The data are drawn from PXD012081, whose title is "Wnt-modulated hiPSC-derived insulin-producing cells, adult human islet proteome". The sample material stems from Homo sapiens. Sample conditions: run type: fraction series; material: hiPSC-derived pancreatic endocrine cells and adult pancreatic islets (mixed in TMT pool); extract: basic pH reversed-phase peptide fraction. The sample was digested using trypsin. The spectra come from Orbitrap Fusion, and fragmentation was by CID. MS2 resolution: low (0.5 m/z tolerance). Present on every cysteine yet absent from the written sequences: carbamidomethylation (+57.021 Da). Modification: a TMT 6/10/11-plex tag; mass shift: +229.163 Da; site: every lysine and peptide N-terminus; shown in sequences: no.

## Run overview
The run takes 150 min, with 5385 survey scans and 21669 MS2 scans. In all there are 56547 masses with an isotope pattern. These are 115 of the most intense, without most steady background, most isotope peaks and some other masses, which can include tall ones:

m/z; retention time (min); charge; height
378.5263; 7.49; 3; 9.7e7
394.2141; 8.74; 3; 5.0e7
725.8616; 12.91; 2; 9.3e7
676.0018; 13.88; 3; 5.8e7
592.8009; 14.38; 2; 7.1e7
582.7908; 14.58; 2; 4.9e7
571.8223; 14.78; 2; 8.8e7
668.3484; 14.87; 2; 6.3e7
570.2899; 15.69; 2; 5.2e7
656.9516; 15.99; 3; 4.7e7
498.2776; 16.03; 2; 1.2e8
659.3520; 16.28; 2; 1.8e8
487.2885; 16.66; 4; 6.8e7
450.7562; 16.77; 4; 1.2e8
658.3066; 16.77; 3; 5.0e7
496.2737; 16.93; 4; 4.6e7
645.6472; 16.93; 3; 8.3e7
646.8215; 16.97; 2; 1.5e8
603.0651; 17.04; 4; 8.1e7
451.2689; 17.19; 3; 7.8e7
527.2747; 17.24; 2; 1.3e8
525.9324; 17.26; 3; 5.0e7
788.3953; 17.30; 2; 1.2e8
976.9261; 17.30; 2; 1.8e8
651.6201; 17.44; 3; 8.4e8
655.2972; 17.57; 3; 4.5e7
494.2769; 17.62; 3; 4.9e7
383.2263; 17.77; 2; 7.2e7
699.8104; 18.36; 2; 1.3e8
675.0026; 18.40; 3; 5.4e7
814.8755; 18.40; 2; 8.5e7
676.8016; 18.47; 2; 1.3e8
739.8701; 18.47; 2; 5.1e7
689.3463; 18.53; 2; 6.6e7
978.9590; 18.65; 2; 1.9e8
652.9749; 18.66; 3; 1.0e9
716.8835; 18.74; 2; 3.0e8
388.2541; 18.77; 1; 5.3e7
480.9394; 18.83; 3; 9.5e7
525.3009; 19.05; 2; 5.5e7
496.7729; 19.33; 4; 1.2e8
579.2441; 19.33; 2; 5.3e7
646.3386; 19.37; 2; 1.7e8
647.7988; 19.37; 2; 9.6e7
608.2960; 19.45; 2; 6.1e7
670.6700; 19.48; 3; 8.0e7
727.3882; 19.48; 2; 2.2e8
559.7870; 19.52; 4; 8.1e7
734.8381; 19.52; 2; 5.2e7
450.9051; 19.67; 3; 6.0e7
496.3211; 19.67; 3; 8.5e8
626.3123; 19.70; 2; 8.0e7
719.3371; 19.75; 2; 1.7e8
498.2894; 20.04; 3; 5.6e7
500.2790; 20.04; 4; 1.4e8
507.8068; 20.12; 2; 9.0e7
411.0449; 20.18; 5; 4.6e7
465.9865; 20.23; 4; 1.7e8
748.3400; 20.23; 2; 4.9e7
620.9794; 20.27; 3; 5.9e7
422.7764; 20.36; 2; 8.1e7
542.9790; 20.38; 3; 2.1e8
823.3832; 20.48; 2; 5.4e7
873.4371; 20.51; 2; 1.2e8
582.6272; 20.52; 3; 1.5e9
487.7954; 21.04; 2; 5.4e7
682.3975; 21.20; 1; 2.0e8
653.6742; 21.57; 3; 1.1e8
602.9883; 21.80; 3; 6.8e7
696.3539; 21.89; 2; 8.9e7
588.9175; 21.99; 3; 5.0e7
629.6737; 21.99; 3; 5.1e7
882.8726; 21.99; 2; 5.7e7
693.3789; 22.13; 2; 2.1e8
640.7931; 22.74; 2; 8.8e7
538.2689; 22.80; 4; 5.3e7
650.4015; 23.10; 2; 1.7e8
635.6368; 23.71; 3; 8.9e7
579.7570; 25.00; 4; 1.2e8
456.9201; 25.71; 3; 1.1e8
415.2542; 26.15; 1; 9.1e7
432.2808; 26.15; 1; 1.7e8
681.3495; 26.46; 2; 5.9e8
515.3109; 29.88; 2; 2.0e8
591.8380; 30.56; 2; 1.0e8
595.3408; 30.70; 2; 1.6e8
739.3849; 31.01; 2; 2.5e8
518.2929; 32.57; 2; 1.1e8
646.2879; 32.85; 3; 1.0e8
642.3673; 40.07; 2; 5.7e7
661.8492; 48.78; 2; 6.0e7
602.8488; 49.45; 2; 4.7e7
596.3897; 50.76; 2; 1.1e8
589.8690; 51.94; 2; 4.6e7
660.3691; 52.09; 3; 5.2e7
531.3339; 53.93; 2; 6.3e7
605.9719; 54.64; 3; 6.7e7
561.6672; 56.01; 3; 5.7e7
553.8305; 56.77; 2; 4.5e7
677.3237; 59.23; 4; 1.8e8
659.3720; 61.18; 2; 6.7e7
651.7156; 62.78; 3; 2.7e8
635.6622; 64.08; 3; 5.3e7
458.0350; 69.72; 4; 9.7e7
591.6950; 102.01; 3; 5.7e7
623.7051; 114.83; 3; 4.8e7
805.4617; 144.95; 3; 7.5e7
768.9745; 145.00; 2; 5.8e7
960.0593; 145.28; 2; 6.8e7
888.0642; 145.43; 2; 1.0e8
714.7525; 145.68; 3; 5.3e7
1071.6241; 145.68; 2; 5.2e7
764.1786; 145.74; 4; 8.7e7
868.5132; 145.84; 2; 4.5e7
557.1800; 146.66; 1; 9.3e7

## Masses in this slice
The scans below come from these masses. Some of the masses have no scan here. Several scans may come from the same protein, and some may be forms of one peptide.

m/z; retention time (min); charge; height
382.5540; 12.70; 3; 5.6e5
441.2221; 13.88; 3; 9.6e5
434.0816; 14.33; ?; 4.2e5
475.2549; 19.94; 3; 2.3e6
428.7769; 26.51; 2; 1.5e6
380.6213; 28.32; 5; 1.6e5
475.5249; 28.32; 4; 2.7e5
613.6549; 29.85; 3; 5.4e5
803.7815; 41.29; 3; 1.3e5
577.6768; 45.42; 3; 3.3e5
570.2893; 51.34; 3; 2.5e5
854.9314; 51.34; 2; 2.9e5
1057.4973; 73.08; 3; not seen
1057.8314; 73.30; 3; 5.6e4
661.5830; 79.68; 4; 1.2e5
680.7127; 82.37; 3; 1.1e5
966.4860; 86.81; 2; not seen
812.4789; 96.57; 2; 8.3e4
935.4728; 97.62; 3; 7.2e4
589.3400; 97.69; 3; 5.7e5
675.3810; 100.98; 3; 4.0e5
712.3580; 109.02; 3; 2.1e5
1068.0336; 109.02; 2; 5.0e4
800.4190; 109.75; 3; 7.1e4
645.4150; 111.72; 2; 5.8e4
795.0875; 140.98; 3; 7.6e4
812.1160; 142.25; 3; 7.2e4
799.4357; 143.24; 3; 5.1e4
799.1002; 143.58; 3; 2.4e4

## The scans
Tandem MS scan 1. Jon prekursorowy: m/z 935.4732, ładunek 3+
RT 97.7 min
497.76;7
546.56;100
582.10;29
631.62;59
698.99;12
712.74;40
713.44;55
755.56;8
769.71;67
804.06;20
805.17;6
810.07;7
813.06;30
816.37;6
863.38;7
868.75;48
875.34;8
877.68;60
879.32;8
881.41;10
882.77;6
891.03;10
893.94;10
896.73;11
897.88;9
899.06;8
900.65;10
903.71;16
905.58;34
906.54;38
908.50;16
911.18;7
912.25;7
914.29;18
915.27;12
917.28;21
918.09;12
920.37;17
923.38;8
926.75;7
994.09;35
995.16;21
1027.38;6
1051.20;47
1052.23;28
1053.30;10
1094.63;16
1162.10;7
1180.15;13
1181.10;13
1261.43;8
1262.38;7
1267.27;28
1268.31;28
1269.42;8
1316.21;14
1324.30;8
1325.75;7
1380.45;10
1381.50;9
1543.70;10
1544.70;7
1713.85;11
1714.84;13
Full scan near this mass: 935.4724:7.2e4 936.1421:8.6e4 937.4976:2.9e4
Interpretation: EKYPDAVYLSEGPSSCSMGIR
Assignment confidence: very high, 99%
Peak labels:
y9++	497.76
b5++	546.56
b7++	631.62
b8++	712.74
b9++	769.71
y7	810.07
b10++	813.06
b11-H2O++ or b11-NH3++	868.75
b11++	877.68
b3	879.32
b12-H2O++	896.73
b12++	905.58
y9	994.09
y9 isotope	995.16
y10	1051.20
y10 isotope	1052.23
y11	1180.15
y11 isotope	1181.10
b7	1261.43
b7 isotope	1262.38
y12	1267.27
y12 isotope	1268.31
y13	1380.45
y13 isotope	1381.50
y14	1543.70
y14 isotope	1544.70

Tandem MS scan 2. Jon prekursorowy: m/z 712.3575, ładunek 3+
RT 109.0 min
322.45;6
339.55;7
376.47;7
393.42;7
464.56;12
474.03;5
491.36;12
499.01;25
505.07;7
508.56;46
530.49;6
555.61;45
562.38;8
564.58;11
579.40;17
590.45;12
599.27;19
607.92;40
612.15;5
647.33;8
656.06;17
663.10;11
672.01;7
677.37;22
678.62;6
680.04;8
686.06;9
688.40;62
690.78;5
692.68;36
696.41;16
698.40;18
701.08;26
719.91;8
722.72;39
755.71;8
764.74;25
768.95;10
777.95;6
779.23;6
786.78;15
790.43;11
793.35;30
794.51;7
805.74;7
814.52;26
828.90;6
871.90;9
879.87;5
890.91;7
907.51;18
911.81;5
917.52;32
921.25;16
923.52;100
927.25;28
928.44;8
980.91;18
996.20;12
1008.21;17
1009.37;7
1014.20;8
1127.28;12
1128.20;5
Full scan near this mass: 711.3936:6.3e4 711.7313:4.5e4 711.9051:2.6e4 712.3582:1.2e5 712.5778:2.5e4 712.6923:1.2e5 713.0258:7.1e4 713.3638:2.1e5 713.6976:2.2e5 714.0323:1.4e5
Interpretation: SYVQGYSLSQADVDAFR
Assignment confidence: very high, 99%
Peak labels:
y3	393.42
y9++	505.07
y4	508.56
b8-H2O++	555.61
b8++	564.58
b3	579.40
b9++	607.92
b10-H2O++	663.10
b10++	672.01
y12-H2O++	677.37
b11-H2O++	698.40
y14++	779.23
y7	793.35
y7 isotope	794.51
b13++	814.52
b14++	871.90
b15++	907.51
b16++	980.91

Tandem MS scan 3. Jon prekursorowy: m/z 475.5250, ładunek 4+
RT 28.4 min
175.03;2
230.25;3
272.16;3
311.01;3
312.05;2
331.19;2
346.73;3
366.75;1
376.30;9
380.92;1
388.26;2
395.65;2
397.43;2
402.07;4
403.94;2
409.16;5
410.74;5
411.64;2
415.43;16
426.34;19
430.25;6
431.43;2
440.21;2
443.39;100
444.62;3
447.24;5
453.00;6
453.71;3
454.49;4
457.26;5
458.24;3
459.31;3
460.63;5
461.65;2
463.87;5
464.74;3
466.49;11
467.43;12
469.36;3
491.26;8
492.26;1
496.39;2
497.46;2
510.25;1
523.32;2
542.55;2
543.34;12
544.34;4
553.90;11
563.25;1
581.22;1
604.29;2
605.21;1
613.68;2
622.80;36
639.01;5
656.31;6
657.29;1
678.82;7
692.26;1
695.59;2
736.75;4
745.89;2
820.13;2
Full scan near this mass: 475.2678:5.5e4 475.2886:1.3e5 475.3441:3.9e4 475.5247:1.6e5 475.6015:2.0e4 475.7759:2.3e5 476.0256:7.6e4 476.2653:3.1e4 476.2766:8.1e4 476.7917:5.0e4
Interpretation: TVIIHDRPDITHPR
Assignment confidence: very high, 99%
Peak labels:
y2	272.16
y10+++	415.43
b9+++	426.34
b2	430.25
b2 isotope	431.43
y8++	496.39
b3	543.34
b3 isotope	544.34
y9++	553.90
y10++	622.80
b9++	639.01
b4	656.31
b4 isotope	657.29
y11++	678.82
b10++	695.59

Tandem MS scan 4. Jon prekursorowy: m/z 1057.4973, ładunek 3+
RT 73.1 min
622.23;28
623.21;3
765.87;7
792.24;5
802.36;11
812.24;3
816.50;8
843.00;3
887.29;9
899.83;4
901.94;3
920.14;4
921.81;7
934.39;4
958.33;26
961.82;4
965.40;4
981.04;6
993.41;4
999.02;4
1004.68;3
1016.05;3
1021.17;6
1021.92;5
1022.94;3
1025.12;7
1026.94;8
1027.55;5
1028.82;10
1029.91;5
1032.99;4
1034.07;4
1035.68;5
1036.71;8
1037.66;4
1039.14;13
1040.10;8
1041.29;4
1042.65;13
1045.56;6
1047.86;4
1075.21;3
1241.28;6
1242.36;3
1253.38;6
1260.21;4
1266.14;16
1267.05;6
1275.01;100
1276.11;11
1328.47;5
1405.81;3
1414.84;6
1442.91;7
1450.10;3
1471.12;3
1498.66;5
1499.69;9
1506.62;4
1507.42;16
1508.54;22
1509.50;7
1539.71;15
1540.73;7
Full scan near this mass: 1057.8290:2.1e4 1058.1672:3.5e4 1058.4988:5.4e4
Interpretation: GGYDGYRPSFSNTPNSGYTQSQFSAPR
Assignment confidence: high, 90%
Peak labels:
b4	622.23
b4 isotope	623.21
b13++	816.50
b16++	965.40
y23-H2O++	1266.14
y23++	1275.01
y12	1328.47
b26++	1498.66
y14	1539.71
y14 isotope	1540.73

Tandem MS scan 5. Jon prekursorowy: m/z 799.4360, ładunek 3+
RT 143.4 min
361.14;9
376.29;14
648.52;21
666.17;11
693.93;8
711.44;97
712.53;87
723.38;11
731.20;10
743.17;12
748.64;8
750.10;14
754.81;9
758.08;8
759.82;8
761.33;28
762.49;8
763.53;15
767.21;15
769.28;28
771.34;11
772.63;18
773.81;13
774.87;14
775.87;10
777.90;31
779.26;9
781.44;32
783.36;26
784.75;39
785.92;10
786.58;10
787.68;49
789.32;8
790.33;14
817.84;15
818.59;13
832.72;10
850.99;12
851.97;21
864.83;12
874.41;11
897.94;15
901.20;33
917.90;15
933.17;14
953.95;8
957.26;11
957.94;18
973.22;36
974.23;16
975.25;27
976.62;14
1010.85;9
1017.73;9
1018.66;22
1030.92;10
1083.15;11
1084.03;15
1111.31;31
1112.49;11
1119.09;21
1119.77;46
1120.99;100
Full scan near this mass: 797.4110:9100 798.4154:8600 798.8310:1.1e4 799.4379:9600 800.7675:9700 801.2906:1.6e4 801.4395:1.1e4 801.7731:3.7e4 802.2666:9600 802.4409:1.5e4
Interpretation: MSLSLPDKNEQVLFCR as its M+1 isotope
Assignment confidence: very high, 99%
Peak labels:
b1	361.14
b8++	666.17
b5	761.33
b5 isotope	762.49
y10++	769.28
b10++	787.68
y11++	817.84
y12++	874.41
b12++	901.20
y13++	917.90
b7	973.22
b7 isotope	974.23
b14++	1030.92
b15++	1111.31

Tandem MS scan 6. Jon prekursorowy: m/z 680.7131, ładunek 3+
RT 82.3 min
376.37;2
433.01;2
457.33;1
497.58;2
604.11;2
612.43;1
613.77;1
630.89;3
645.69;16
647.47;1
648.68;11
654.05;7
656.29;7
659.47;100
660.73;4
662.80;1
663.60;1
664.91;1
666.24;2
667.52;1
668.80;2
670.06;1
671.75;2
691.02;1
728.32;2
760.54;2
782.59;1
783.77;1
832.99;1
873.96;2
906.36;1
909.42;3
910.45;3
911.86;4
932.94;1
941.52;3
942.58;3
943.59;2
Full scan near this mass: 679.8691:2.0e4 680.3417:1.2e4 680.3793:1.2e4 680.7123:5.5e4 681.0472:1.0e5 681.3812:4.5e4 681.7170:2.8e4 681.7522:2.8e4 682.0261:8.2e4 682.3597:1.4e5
Interpretation: NLQM(ox)WEEMKK
Assignment confidence: low, 50%
Alternative assignments: NLQMWEEM(ox)KK [low, 40%]
Same sequence; the site is what is uncertain.
Peak labels for the first candidate:
y1	376.37
y3++	433.01
y4++	497.58

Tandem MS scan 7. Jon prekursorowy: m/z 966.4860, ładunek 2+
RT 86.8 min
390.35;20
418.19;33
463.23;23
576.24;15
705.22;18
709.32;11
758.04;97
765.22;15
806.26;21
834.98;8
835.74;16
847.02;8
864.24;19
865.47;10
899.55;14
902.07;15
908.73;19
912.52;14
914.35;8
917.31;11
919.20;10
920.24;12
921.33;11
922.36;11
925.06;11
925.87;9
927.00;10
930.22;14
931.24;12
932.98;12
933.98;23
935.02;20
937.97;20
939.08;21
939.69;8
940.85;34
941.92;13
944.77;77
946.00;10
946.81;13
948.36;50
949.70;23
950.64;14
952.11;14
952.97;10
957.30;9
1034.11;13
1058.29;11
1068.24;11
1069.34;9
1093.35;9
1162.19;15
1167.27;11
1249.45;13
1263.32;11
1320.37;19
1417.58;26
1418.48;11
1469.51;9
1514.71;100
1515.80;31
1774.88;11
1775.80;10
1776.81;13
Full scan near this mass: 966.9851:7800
Interpretation: GMPPGGGGEVVFSCPVR
Assignment confidence: high, 90%
Peak labels:
b2	418.19
y14++ or b6-NH3	709.32
y15++	758.04
y6 or b7-H2O	765.22
y7	864.24
prec-H2O++	957.30
b10	1068.24
b10 isotope	1069.34
y12	1263.32
y13	1320.37
y14	1417.58
y14 isotope	1418.48
y15	1514.71
y15 isotope	1515.80

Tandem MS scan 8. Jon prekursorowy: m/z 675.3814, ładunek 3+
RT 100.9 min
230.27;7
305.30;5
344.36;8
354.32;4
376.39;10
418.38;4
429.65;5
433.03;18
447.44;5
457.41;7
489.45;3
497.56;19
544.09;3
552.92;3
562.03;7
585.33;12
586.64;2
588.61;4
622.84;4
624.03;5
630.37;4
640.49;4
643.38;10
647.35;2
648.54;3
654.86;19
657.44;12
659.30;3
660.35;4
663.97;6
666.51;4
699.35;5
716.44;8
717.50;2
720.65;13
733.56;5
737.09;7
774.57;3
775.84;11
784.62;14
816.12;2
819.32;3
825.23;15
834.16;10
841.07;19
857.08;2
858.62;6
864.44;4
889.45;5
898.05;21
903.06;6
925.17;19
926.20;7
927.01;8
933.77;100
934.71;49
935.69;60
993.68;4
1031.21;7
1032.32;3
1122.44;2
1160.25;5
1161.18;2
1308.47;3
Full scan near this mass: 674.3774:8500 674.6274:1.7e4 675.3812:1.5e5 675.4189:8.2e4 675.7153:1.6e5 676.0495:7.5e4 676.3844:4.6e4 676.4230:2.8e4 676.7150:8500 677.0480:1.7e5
Interpretation: NLQMWEEMKK
Assignment confidence: very high, 99%
Peak labels:
b1	344.36
y1	376.39
y3++	433.03
b2	457.41
y4++	497.56
y5++	562.03
b3	585.33
y6++	654.86
b4-NH3	699.35
b4	716.44
b4 isotope	717.50
y7++	720.65
y2	733.56
y8-H2O++ or y8-NH3++	775.84
y8++	784.62
b9++	825.23
y9++	841.07
y4	993.68

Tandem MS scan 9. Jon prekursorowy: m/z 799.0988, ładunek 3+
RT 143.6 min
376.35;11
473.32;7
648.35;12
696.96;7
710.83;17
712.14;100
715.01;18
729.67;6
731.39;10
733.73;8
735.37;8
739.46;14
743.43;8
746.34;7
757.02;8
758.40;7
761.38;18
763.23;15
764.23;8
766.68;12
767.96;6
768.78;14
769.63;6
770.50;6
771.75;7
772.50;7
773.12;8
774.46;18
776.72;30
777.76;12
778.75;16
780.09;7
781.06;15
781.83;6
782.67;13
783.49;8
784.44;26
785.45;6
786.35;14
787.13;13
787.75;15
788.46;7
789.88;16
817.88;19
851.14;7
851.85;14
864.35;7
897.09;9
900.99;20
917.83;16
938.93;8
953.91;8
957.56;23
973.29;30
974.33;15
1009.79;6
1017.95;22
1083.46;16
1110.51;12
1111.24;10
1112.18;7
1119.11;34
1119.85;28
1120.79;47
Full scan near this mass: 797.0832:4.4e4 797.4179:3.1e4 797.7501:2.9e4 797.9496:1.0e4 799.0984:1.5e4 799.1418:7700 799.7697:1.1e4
Interpretation: MSLSLPDKNEQVLFCR
Assignment confidence: very high, 99%
Peak labels:
b4	648.35
y9++	712.14
b5-H2O	743.43
b5	761.38
b10++	787.75
y11++	817.88
b11++	851.85
b12++	900.99
b13++	957.56
y15++	1017.95
b15++	1111.24

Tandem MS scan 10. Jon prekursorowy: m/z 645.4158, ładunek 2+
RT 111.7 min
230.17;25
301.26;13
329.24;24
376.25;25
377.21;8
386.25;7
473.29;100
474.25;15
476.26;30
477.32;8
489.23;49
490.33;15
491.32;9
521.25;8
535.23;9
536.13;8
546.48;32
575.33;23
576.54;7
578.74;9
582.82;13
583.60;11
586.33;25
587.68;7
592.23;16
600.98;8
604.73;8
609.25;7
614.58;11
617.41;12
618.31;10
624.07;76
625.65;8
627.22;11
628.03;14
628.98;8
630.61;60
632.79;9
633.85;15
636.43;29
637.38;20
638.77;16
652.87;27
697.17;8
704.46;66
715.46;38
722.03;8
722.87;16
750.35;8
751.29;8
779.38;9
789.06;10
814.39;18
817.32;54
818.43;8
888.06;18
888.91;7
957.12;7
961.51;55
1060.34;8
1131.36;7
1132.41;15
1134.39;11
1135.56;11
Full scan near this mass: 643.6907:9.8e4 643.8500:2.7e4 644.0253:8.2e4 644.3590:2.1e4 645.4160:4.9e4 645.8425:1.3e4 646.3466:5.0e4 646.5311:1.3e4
Interpretation: VFVEIPK
Assignment confidence: very high, 99%
Peak labels:
a1	301.26
b1	329.24
y1	376.25
y1 isotope	377.21
y2	473.29
y2 isotope	474.25
b2	476.26
b2 isotope	477.32
b3	575.33
y3	586.33
prec-H2O++	636.43
b4	704.46
y4	715.46
y5	814.39
b5	817.32
b5 isotope	818.43
y6	961.51

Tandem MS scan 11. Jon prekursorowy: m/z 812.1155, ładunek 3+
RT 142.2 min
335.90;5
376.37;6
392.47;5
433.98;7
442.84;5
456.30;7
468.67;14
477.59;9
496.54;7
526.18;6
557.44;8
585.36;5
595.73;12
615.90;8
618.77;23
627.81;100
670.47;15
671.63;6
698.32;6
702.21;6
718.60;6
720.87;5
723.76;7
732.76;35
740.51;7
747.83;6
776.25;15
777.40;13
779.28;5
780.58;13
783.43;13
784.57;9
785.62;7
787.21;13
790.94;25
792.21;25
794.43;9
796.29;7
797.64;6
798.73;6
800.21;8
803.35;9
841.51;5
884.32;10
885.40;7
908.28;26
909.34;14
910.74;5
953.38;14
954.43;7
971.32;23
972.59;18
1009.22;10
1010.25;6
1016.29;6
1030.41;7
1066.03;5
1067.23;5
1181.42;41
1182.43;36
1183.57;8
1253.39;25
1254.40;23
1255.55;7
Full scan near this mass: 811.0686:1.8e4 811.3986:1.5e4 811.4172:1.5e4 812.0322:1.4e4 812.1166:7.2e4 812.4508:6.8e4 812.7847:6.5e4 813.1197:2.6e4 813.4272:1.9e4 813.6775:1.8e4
Interpretation: IQQALTSPLPM(ox)TPILEGSHR
Assignment confidence: very high, 99%
Peak labels:
y11++	627.81
y13++	732.76
y14++	776.25
b5	783.43
b13-H2O++	803.35
b6	884.32
y8	908.28
y8 isotope	909.34
b7-H2O	953.38
b7	971.32
y9	1009.22
y9 isotope	1010.25
b9	1181.42
b9 isotope	1182.43
y11	1253.39
y11 isotope	1254.40

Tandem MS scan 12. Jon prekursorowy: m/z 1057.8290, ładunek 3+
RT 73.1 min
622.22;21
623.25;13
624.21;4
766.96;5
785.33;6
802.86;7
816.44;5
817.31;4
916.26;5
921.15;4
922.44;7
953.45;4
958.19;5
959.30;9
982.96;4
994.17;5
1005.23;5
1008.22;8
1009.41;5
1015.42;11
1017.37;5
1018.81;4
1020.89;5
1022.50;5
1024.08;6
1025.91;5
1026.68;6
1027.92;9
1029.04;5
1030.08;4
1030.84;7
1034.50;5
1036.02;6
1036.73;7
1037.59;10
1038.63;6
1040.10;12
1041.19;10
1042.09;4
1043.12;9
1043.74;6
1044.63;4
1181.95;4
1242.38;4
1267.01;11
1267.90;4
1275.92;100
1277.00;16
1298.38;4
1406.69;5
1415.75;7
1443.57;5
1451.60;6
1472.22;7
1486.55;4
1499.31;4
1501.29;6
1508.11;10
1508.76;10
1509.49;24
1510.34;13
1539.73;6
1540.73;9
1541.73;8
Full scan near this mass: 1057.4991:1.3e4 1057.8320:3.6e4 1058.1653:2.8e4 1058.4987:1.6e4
Interpretation: GGYDGYRPSFSNTPNSGYTQSQ(deam)FSAPR
Assignment confidence: low, 40%
Alternative assignments: GGYDGYRPSFSNTPNSGYTQ(deam)SQFSAPR [very low, 25%]; GGYDGYRPSFSNTPN(deam)SGYTQSQFSAPR [very low, 5%]
Same sequence; the site is what is uncertain.
Peak labels for the first candidate:
b4	622.22
b13++	816.44
b17++	994.17
y9	1022.50
y23-H2O++ or y23-NH3++	1267.01
y23++	1275.92
y13	1443.57
b26++	1499.31
y14	1540.73
y14 isotope	1541.73

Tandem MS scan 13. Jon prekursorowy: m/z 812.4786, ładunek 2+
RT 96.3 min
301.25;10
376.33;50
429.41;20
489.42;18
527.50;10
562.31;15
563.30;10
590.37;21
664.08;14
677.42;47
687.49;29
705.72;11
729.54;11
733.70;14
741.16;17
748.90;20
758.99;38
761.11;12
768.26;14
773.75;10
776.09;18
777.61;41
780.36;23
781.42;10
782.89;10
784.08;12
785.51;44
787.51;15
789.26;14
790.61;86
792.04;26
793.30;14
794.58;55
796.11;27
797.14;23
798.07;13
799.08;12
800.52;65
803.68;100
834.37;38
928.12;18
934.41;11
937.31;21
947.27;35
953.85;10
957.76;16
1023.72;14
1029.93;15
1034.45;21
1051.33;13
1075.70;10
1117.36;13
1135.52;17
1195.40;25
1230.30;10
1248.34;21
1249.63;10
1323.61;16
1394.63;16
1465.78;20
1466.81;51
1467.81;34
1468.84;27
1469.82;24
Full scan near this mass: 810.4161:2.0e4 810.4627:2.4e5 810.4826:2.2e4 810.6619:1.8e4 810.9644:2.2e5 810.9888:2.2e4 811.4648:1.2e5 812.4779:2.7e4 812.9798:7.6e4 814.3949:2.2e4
Interpretation: AQGSNFLSTLK
Assignment confidence: very high, 99%
Peak labels:
b1	301.25
y1	376.33
b2	429.41
y2	489.42
y3	590.37
y4	677.42
b5	687.49
y5	790.61
prec-H2O++	803.68
b6	834.37
y6	937.31
b7	947.27
b8	1034.45
b9	1135.52
y9	1195.40
y10	1323.61

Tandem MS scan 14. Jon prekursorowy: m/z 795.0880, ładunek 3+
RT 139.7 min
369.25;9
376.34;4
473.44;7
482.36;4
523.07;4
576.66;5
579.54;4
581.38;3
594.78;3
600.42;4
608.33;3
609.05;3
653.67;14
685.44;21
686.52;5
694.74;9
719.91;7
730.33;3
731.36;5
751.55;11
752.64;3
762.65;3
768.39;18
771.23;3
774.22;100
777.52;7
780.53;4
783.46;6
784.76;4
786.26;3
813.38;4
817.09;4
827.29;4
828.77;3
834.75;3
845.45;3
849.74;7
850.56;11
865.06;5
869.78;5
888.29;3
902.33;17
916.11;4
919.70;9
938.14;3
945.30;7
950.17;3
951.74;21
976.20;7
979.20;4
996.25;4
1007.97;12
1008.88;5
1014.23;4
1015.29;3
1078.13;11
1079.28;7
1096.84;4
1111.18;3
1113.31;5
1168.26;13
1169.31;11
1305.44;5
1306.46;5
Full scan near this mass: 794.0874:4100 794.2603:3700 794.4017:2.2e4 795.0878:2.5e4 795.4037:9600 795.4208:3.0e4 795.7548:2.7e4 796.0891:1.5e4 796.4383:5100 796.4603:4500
Interpretation: TIGVMTM(ox)VHGDNMGLVLPPR
Assignment confidence: low, 50%
Alternative assignments: TIGVM(ox)TMVHGDNMGLVLPPR [low, 45%]
Same sequence; the site is what is uncertain.
Peak labels for the first candidate:
y3	369.25
a3	473.44
y4	482.36
y5	581.38
b4	600.42
y12++	653.67
b11-H2O++ or y19+++	685.44
b11++ or y6	694.74
b5	731.36
y7 or b12++	751.55
b13++	817.09
b14++	845.45
b15++	902.33
b16++	951.74
b17++	1007.97

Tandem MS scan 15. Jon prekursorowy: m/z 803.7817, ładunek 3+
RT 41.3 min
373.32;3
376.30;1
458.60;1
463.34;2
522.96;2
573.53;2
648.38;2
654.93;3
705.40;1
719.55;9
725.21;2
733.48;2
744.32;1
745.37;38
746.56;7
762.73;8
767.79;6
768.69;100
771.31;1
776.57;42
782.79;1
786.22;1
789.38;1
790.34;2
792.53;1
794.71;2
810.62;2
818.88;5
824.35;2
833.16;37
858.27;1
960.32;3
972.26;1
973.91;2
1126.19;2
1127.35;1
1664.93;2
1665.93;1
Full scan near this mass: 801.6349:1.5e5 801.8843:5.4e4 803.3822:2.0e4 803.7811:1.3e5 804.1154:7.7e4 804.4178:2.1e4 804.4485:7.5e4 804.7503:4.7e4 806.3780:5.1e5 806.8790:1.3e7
Interpretation: KQAEETYENIPGQSK
Assignment confidence: very high, 99%
Peak labels:
y5++	373.32
y4	648.38
b7++	654.93
b8++	719.55
y5	745.37
y5 isotope	746.56
b9++	776.57
b10++	833.16
b13++	973.91
b10	1664.93
b10 isotope	1665.93

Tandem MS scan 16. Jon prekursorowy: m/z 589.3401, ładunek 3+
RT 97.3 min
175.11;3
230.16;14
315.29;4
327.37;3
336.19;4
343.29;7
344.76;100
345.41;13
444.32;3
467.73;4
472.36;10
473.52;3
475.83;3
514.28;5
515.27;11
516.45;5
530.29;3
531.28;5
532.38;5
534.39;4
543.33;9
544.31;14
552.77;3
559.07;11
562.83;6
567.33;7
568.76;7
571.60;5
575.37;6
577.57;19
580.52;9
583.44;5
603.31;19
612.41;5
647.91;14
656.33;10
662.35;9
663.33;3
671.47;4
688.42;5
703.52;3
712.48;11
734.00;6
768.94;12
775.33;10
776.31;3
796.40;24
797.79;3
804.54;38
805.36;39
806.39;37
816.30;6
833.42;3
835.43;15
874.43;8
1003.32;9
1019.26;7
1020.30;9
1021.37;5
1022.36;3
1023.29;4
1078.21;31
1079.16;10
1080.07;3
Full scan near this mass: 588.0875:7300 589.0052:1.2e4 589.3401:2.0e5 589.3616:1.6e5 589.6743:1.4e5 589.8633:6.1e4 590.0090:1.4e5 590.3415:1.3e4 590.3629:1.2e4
Interpretation: LEALCFDGVKR
Assignment confidence: very high, 99%
Peak labels:
y1	175.11
a1	315.29
b1	343.29
y4++	344.76
a2	444.32
b2	472.36
b2 isotope	473.52
y6++	475.83
a3 or y2-NH3	515.27
b3	543.33
y8-H2O++	603.31
y8++	612.41
y9++	647.91
b4	656.33
y4-NH3	671.47
y4	688.42
y10++	712.48
b10++	796.40
b5	816.30
b7	1078.21
b7 isotope	1079.16

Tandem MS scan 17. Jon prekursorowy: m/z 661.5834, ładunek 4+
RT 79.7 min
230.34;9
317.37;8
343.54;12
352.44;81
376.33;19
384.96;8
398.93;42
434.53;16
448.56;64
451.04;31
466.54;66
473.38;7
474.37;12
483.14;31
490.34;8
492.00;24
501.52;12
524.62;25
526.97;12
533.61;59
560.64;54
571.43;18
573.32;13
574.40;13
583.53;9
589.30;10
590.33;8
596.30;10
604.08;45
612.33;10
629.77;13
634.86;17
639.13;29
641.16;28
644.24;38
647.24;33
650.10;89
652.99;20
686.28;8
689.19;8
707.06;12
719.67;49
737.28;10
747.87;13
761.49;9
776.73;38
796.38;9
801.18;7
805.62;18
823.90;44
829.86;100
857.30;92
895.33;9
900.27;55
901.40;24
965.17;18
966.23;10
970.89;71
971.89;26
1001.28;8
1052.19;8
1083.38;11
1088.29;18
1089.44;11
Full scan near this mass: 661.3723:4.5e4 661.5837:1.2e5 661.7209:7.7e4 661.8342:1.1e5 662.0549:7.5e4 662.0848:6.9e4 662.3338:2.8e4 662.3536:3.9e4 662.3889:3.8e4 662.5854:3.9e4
Interpretation: SPCYIDKDCDLDIVCRR
Assignment confidence: very high, 99%
Peak labels:
b1	317.37
y5++	352.44
y7++	466.54
y3-H2O	473.38
y11+++	560.64
y4-NH3	573.32
b3	574.40
y9++	604.08
b8++	719.67
b4	737.28
y16+++	776.73
b16+++	823.90
b10++	857.30
b12++	970.89

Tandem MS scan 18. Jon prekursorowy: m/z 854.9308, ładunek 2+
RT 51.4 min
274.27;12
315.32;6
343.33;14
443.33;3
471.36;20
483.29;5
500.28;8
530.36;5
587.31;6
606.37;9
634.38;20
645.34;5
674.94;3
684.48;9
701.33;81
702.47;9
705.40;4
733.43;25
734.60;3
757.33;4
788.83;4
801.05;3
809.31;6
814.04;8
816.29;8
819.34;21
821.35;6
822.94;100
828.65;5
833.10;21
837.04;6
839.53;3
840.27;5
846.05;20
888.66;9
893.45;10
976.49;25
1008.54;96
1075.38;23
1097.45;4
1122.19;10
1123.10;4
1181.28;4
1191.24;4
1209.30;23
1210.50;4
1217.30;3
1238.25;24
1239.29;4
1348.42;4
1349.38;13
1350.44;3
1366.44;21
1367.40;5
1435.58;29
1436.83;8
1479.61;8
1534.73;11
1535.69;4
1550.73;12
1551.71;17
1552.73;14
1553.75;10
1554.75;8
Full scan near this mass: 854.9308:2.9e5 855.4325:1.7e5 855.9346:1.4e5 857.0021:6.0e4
Interpretation: LQYVCDNSPEVR
Assignment confidence: very high, 99%
Peak labels:
y2	274.27
a1	315.32
b1	343.33
a2	443.33
b2	471.36
y4-NH3	483.29
y4	500.28
y5	587.31
a3	606.37
b3	634.38
y6	701.33
y6 isotope	702.47
a4	705.40
b4	733.43
b4 isotope	734.60
y7	816.29
prec-H2O++	846.05
b5	893.45
y8	976.49
b6	1008.54
y9	1075.38
y11	1366.44
y11 isotope	1367.40
b10	1435.58
b11	1534.73
b11 isotope	1535.69

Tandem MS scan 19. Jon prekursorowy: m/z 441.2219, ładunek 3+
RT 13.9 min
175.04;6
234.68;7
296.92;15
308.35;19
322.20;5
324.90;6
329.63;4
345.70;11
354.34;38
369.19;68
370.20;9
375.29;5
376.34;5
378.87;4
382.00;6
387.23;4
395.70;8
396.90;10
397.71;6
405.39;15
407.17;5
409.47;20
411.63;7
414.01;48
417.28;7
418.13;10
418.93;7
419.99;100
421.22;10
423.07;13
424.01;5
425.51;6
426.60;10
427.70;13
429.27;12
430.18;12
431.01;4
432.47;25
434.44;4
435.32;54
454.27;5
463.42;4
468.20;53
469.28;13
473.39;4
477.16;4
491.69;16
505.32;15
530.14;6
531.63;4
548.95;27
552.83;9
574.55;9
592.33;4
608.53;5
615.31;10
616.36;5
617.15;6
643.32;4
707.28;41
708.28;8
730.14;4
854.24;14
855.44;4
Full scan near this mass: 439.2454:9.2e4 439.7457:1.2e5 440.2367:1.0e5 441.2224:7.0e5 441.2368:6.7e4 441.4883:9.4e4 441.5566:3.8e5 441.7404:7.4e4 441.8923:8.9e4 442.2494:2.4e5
Interpretation: TNM(ox)DFVGHR
Assignment confidence: very high, 99%
Peak labels:
y1	175.04
y4++	234.68
y5++	308.35
b4++	354.34
y3	369.19
y3 isotope	370.20
a2	417.28
b5++	427.70
y7-H2O++	430.18
prec-H2O+++	435.32
y4	468.20
y4 isotope	469.28
b6++	477.16
b8++	574.55
b3	592.33
y5	615.31
y5 isotope	616.36
b4	707.28
b4 isotope	708.28
b5	854.24

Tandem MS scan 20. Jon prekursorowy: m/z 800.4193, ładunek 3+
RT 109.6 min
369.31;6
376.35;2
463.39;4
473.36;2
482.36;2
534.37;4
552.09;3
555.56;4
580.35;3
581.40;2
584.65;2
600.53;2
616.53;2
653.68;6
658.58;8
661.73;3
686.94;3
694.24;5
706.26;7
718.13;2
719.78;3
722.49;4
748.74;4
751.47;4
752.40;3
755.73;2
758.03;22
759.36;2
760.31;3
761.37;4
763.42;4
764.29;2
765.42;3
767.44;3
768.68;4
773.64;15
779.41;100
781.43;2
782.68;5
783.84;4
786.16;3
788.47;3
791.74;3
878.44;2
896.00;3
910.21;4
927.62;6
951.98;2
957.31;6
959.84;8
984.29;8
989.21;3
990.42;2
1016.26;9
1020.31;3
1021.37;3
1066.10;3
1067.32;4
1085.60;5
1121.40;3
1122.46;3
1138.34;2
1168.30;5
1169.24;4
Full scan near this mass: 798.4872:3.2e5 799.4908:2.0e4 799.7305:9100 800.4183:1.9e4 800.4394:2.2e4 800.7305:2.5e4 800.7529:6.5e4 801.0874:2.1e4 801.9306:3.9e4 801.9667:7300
Interpretation: TIGVM(ox)TM(ox)VHGDNMGLVLPPR
Assignment confidence: high, 90%
Peak labels:
y4	482.36
y7	751.47
b16++	959.84
b17++	1016.26

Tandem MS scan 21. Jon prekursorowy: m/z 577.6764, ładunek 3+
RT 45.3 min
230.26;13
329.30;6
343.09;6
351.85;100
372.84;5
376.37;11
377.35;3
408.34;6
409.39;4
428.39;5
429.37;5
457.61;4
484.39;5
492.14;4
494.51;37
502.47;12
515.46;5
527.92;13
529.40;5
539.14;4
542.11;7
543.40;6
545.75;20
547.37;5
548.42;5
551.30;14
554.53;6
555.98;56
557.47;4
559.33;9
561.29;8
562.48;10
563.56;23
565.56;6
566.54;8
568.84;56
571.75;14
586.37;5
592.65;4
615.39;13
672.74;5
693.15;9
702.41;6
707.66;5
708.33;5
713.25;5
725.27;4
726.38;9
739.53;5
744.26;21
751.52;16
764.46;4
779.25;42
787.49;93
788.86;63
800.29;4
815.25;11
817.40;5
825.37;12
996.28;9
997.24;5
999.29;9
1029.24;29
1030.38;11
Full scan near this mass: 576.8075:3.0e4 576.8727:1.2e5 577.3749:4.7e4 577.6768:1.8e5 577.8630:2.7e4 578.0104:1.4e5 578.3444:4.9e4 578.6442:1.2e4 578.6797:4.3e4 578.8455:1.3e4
Interpretation: SANIEAVDVAKR
Assignment confidence: very high, 99%
Peak labels:
y4++	351.85
b6++	408.34
b7++	457.61
y7++	494.51
b9-H2O++	555.98
y8++	559.33
prec-H2O+++	571.75
y9++ or b4	615.39
y4	702.41
b5-H2O	726.38
b5	744.26
b11++	779.25
b6	815.25
y5	817.40
b8	1029.24
b8 isotope	1030.38

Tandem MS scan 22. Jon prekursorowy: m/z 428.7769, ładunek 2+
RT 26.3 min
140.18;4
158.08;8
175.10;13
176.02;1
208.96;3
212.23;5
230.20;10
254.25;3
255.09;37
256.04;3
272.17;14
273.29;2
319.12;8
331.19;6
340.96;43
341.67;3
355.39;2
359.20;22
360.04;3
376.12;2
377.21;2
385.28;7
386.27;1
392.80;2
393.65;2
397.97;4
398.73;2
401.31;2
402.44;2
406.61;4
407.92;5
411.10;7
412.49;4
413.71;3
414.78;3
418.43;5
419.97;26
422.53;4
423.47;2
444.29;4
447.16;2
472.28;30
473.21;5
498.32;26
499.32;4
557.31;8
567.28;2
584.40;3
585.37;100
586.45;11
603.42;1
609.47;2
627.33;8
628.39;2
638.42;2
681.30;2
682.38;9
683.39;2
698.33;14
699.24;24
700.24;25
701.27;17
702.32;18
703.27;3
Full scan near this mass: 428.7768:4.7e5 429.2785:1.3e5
Interpretation: no peptide assigned

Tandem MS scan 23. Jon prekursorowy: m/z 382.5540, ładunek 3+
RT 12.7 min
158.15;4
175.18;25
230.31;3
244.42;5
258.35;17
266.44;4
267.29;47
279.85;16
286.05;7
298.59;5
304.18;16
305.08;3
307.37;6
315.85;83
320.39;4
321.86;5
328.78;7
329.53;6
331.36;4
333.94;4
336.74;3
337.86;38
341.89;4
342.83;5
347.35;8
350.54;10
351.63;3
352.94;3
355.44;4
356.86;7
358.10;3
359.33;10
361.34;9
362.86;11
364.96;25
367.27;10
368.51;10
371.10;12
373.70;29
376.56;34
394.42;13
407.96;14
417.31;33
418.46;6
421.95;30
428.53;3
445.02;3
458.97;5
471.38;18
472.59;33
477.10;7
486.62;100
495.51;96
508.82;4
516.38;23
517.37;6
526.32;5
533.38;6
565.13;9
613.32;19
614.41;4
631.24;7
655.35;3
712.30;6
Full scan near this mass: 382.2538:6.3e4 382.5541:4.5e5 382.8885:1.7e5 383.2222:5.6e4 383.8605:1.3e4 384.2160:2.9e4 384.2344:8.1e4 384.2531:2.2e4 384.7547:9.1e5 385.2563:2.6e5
Interpretation: ERDVLER
Assignment confidence: very high, 99%
Peak labels:
y1-NH3	158.15
y1	175.18
b2++	258.35
y2	304.18
b3++	315.85
a1	331.36
b1	359.33
prec-H2O+++	376.56
y6++	394.42
y3	417.31
y3 isotope	418.46
b5++	421.95
b6++	486.62
y4	516.38
y4 isotope	517.37
b3-NH3	613.32

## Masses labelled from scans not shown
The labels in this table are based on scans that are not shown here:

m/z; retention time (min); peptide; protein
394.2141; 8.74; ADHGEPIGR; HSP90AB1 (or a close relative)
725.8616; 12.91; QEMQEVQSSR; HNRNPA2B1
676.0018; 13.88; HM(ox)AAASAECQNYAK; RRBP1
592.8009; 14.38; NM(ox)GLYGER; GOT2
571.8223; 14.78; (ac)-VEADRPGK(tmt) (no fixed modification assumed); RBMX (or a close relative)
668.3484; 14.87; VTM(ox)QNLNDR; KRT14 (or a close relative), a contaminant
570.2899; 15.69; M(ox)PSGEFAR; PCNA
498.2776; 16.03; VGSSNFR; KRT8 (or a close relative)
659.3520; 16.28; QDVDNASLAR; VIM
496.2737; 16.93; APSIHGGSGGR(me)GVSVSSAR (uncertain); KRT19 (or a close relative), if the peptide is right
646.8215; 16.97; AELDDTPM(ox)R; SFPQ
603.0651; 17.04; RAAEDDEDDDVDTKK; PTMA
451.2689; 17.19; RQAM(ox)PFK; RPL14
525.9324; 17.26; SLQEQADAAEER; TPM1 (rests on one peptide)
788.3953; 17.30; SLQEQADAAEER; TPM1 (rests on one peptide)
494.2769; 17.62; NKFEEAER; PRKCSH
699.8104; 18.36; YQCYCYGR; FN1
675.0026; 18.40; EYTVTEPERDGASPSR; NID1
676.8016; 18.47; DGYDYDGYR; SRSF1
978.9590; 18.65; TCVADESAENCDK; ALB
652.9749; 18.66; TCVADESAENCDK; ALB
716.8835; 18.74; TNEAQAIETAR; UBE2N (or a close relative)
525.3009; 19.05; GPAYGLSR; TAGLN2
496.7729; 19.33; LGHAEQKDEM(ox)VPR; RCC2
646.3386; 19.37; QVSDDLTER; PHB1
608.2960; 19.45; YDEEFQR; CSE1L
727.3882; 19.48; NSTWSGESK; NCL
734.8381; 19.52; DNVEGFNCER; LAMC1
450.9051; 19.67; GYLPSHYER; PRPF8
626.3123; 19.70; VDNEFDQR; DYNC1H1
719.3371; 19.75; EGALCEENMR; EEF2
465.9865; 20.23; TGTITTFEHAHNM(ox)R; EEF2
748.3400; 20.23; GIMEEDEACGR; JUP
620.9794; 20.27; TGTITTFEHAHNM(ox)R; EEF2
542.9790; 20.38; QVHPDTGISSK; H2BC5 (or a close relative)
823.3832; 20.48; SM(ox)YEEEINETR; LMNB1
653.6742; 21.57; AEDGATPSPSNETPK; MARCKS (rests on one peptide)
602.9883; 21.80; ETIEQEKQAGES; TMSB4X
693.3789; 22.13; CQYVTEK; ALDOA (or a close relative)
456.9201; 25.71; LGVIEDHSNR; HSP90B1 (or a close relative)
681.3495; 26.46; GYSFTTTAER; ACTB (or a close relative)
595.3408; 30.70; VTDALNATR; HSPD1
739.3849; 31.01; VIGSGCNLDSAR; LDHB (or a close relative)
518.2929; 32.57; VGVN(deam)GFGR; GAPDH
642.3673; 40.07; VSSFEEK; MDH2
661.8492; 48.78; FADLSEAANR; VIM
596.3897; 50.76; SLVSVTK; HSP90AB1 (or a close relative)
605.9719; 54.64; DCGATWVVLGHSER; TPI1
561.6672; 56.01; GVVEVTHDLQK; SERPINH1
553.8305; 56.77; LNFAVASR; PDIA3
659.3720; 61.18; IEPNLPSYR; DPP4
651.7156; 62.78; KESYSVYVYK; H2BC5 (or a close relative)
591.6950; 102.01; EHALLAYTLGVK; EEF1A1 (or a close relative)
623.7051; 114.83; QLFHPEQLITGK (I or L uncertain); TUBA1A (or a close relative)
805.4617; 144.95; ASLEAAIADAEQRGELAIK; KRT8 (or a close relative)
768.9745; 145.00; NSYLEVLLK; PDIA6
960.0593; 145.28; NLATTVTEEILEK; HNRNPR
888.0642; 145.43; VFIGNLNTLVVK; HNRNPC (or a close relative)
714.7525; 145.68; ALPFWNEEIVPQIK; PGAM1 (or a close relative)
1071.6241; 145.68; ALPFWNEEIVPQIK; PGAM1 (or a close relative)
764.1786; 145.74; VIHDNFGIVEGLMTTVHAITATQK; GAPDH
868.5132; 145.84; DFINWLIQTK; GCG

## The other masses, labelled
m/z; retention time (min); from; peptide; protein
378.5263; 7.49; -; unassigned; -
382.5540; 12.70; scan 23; ERDVLER; AMPD2
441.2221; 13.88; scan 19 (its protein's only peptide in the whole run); TNM(ox)DFVGHR; HIRA (rests on one peptide)
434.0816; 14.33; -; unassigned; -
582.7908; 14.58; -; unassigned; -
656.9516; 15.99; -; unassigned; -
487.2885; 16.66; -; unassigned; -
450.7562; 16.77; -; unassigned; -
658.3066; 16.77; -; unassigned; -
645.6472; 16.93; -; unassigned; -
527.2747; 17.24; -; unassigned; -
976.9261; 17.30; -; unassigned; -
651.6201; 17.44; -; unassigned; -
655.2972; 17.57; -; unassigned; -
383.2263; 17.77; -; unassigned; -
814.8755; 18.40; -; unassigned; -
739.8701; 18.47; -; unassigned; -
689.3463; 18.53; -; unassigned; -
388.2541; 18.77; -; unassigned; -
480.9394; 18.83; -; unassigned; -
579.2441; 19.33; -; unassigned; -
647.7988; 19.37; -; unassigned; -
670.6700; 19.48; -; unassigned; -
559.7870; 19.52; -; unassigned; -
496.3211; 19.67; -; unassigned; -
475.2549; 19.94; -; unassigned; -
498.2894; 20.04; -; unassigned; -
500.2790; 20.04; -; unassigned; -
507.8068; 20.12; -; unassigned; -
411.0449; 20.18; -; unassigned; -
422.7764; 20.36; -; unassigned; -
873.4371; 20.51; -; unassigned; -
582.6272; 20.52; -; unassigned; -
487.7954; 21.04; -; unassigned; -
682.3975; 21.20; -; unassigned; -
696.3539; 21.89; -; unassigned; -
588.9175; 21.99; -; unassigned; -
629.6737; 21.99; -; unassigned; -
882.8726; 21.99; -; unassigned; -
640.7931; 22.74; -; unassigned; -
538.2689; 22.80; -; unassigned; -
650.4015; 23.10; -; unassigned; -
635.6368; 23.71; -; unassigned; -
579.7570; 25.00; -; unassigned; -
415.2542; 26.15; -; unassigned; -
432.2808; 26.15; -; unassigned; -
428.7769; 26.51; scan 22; unassigned; -
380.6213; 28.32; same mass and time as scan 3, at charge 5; TVIIHDRPDITHPR; SLTM
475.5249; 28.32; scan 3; TVIIHDRPDITHPR; SLTM
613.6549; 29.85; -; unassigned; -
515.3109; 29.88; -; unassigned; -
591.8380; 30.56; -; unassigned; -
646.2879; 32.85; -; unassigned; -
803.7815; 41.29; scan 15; KQAEETYENIPGQSK; IPO5
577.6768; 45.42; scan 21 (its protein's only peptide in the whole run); SANIEAVDVAKR; GLDC (rests on one peptide)
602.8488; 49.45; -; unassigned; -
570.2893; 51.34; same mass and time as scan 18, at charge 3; LQYVCDNSPEVR; IPO5
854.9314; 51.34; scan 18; LQYVCDNSPEVR; IPO5
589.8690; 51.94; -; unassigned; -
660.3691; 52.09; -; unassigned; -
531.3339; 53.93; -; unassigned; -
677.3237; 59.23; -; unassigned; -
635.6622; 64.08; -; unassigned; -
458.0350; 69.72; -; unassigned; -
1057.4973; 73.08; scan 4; GGYDGYRPSFSNTPNSGYTQSQFSAPR; CAPRIN1
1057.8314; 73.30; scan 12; GGYDGYRPSFSNTPNSGYTQSQ(deam)FSAPR (only a guess); CAPRIN1, if the peptide is right
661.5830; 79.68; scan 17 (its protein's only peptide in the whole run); SPCYIDKDCDLDIVCRR; ALDH3A2 (rests on one peptide)
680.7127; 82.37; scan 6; NLQM(ox)WEEMKK (site uncertain); EPRS1
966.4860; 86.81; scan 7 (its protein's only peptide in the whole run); GMPPGGGGEVVFSCPVR; RCL1 (rests on one peptide)
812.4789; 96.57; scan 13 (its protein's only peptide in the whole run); AQGSNFLSTLK; ZDHHC18 (rests on one peptide)
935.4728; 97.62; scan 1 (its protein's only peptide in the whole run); EKYPDAVYLSEGPSSCSMGIR; CENPP (rests on one peptide)
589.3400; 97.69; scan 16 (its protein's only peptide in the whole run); LEALCFDGVKR; EIF1AY (rests on one peptide)
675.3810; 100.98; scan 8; NLQMWEEMKK; EPRS1
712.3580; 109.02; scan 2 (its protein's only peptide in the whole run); SYVQGYSLSQADVDAFR; CARS1 (rests on one peptide)
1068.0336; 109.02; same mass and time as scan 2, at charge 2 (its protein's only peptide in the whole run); SYVQGYSLSQADVDAFR; CARS1 (rests on one peptide)
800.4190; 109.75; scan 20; TIGVM(ox)TM(ox)VHGDNMGLVLPPR; EPRS1
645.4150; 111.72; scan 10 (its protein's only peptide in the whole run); VFVEIPK; GZF1 (rests on one peptide)
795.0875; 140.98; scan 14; TIGVMTM(ox)VHGDNMGLVLPPR (site uncertain); EPRS1
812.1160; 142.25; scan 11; IQQALTSPLPM(ox)TPILEGSHR; PHACTR4
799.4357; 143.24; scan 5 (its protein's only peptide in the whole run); MSLSLPDKNEQVLFCR as its M+1 isotope; ERCC6 (rests on one peptide)
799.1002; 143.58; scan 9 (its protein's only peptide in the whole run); MSLSLPDKNEQVLFCR; ERCC6 (rests on one peptide)
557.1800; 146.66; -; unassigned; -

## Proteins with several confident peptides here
- Scans 6, 8, 14 and 20: 2 peptides of Bifunctional glutamate/proline--tRNA ligase (EPRS1, P07814). These scans cover residues 319-328 and 1279-1298 of its 1512 residues.
- Scans 15 and 18: 2 peptides of Importin-5 (IPO5, O00410). These scans cover residues 27-41 and 911-922 of its 1097 residues.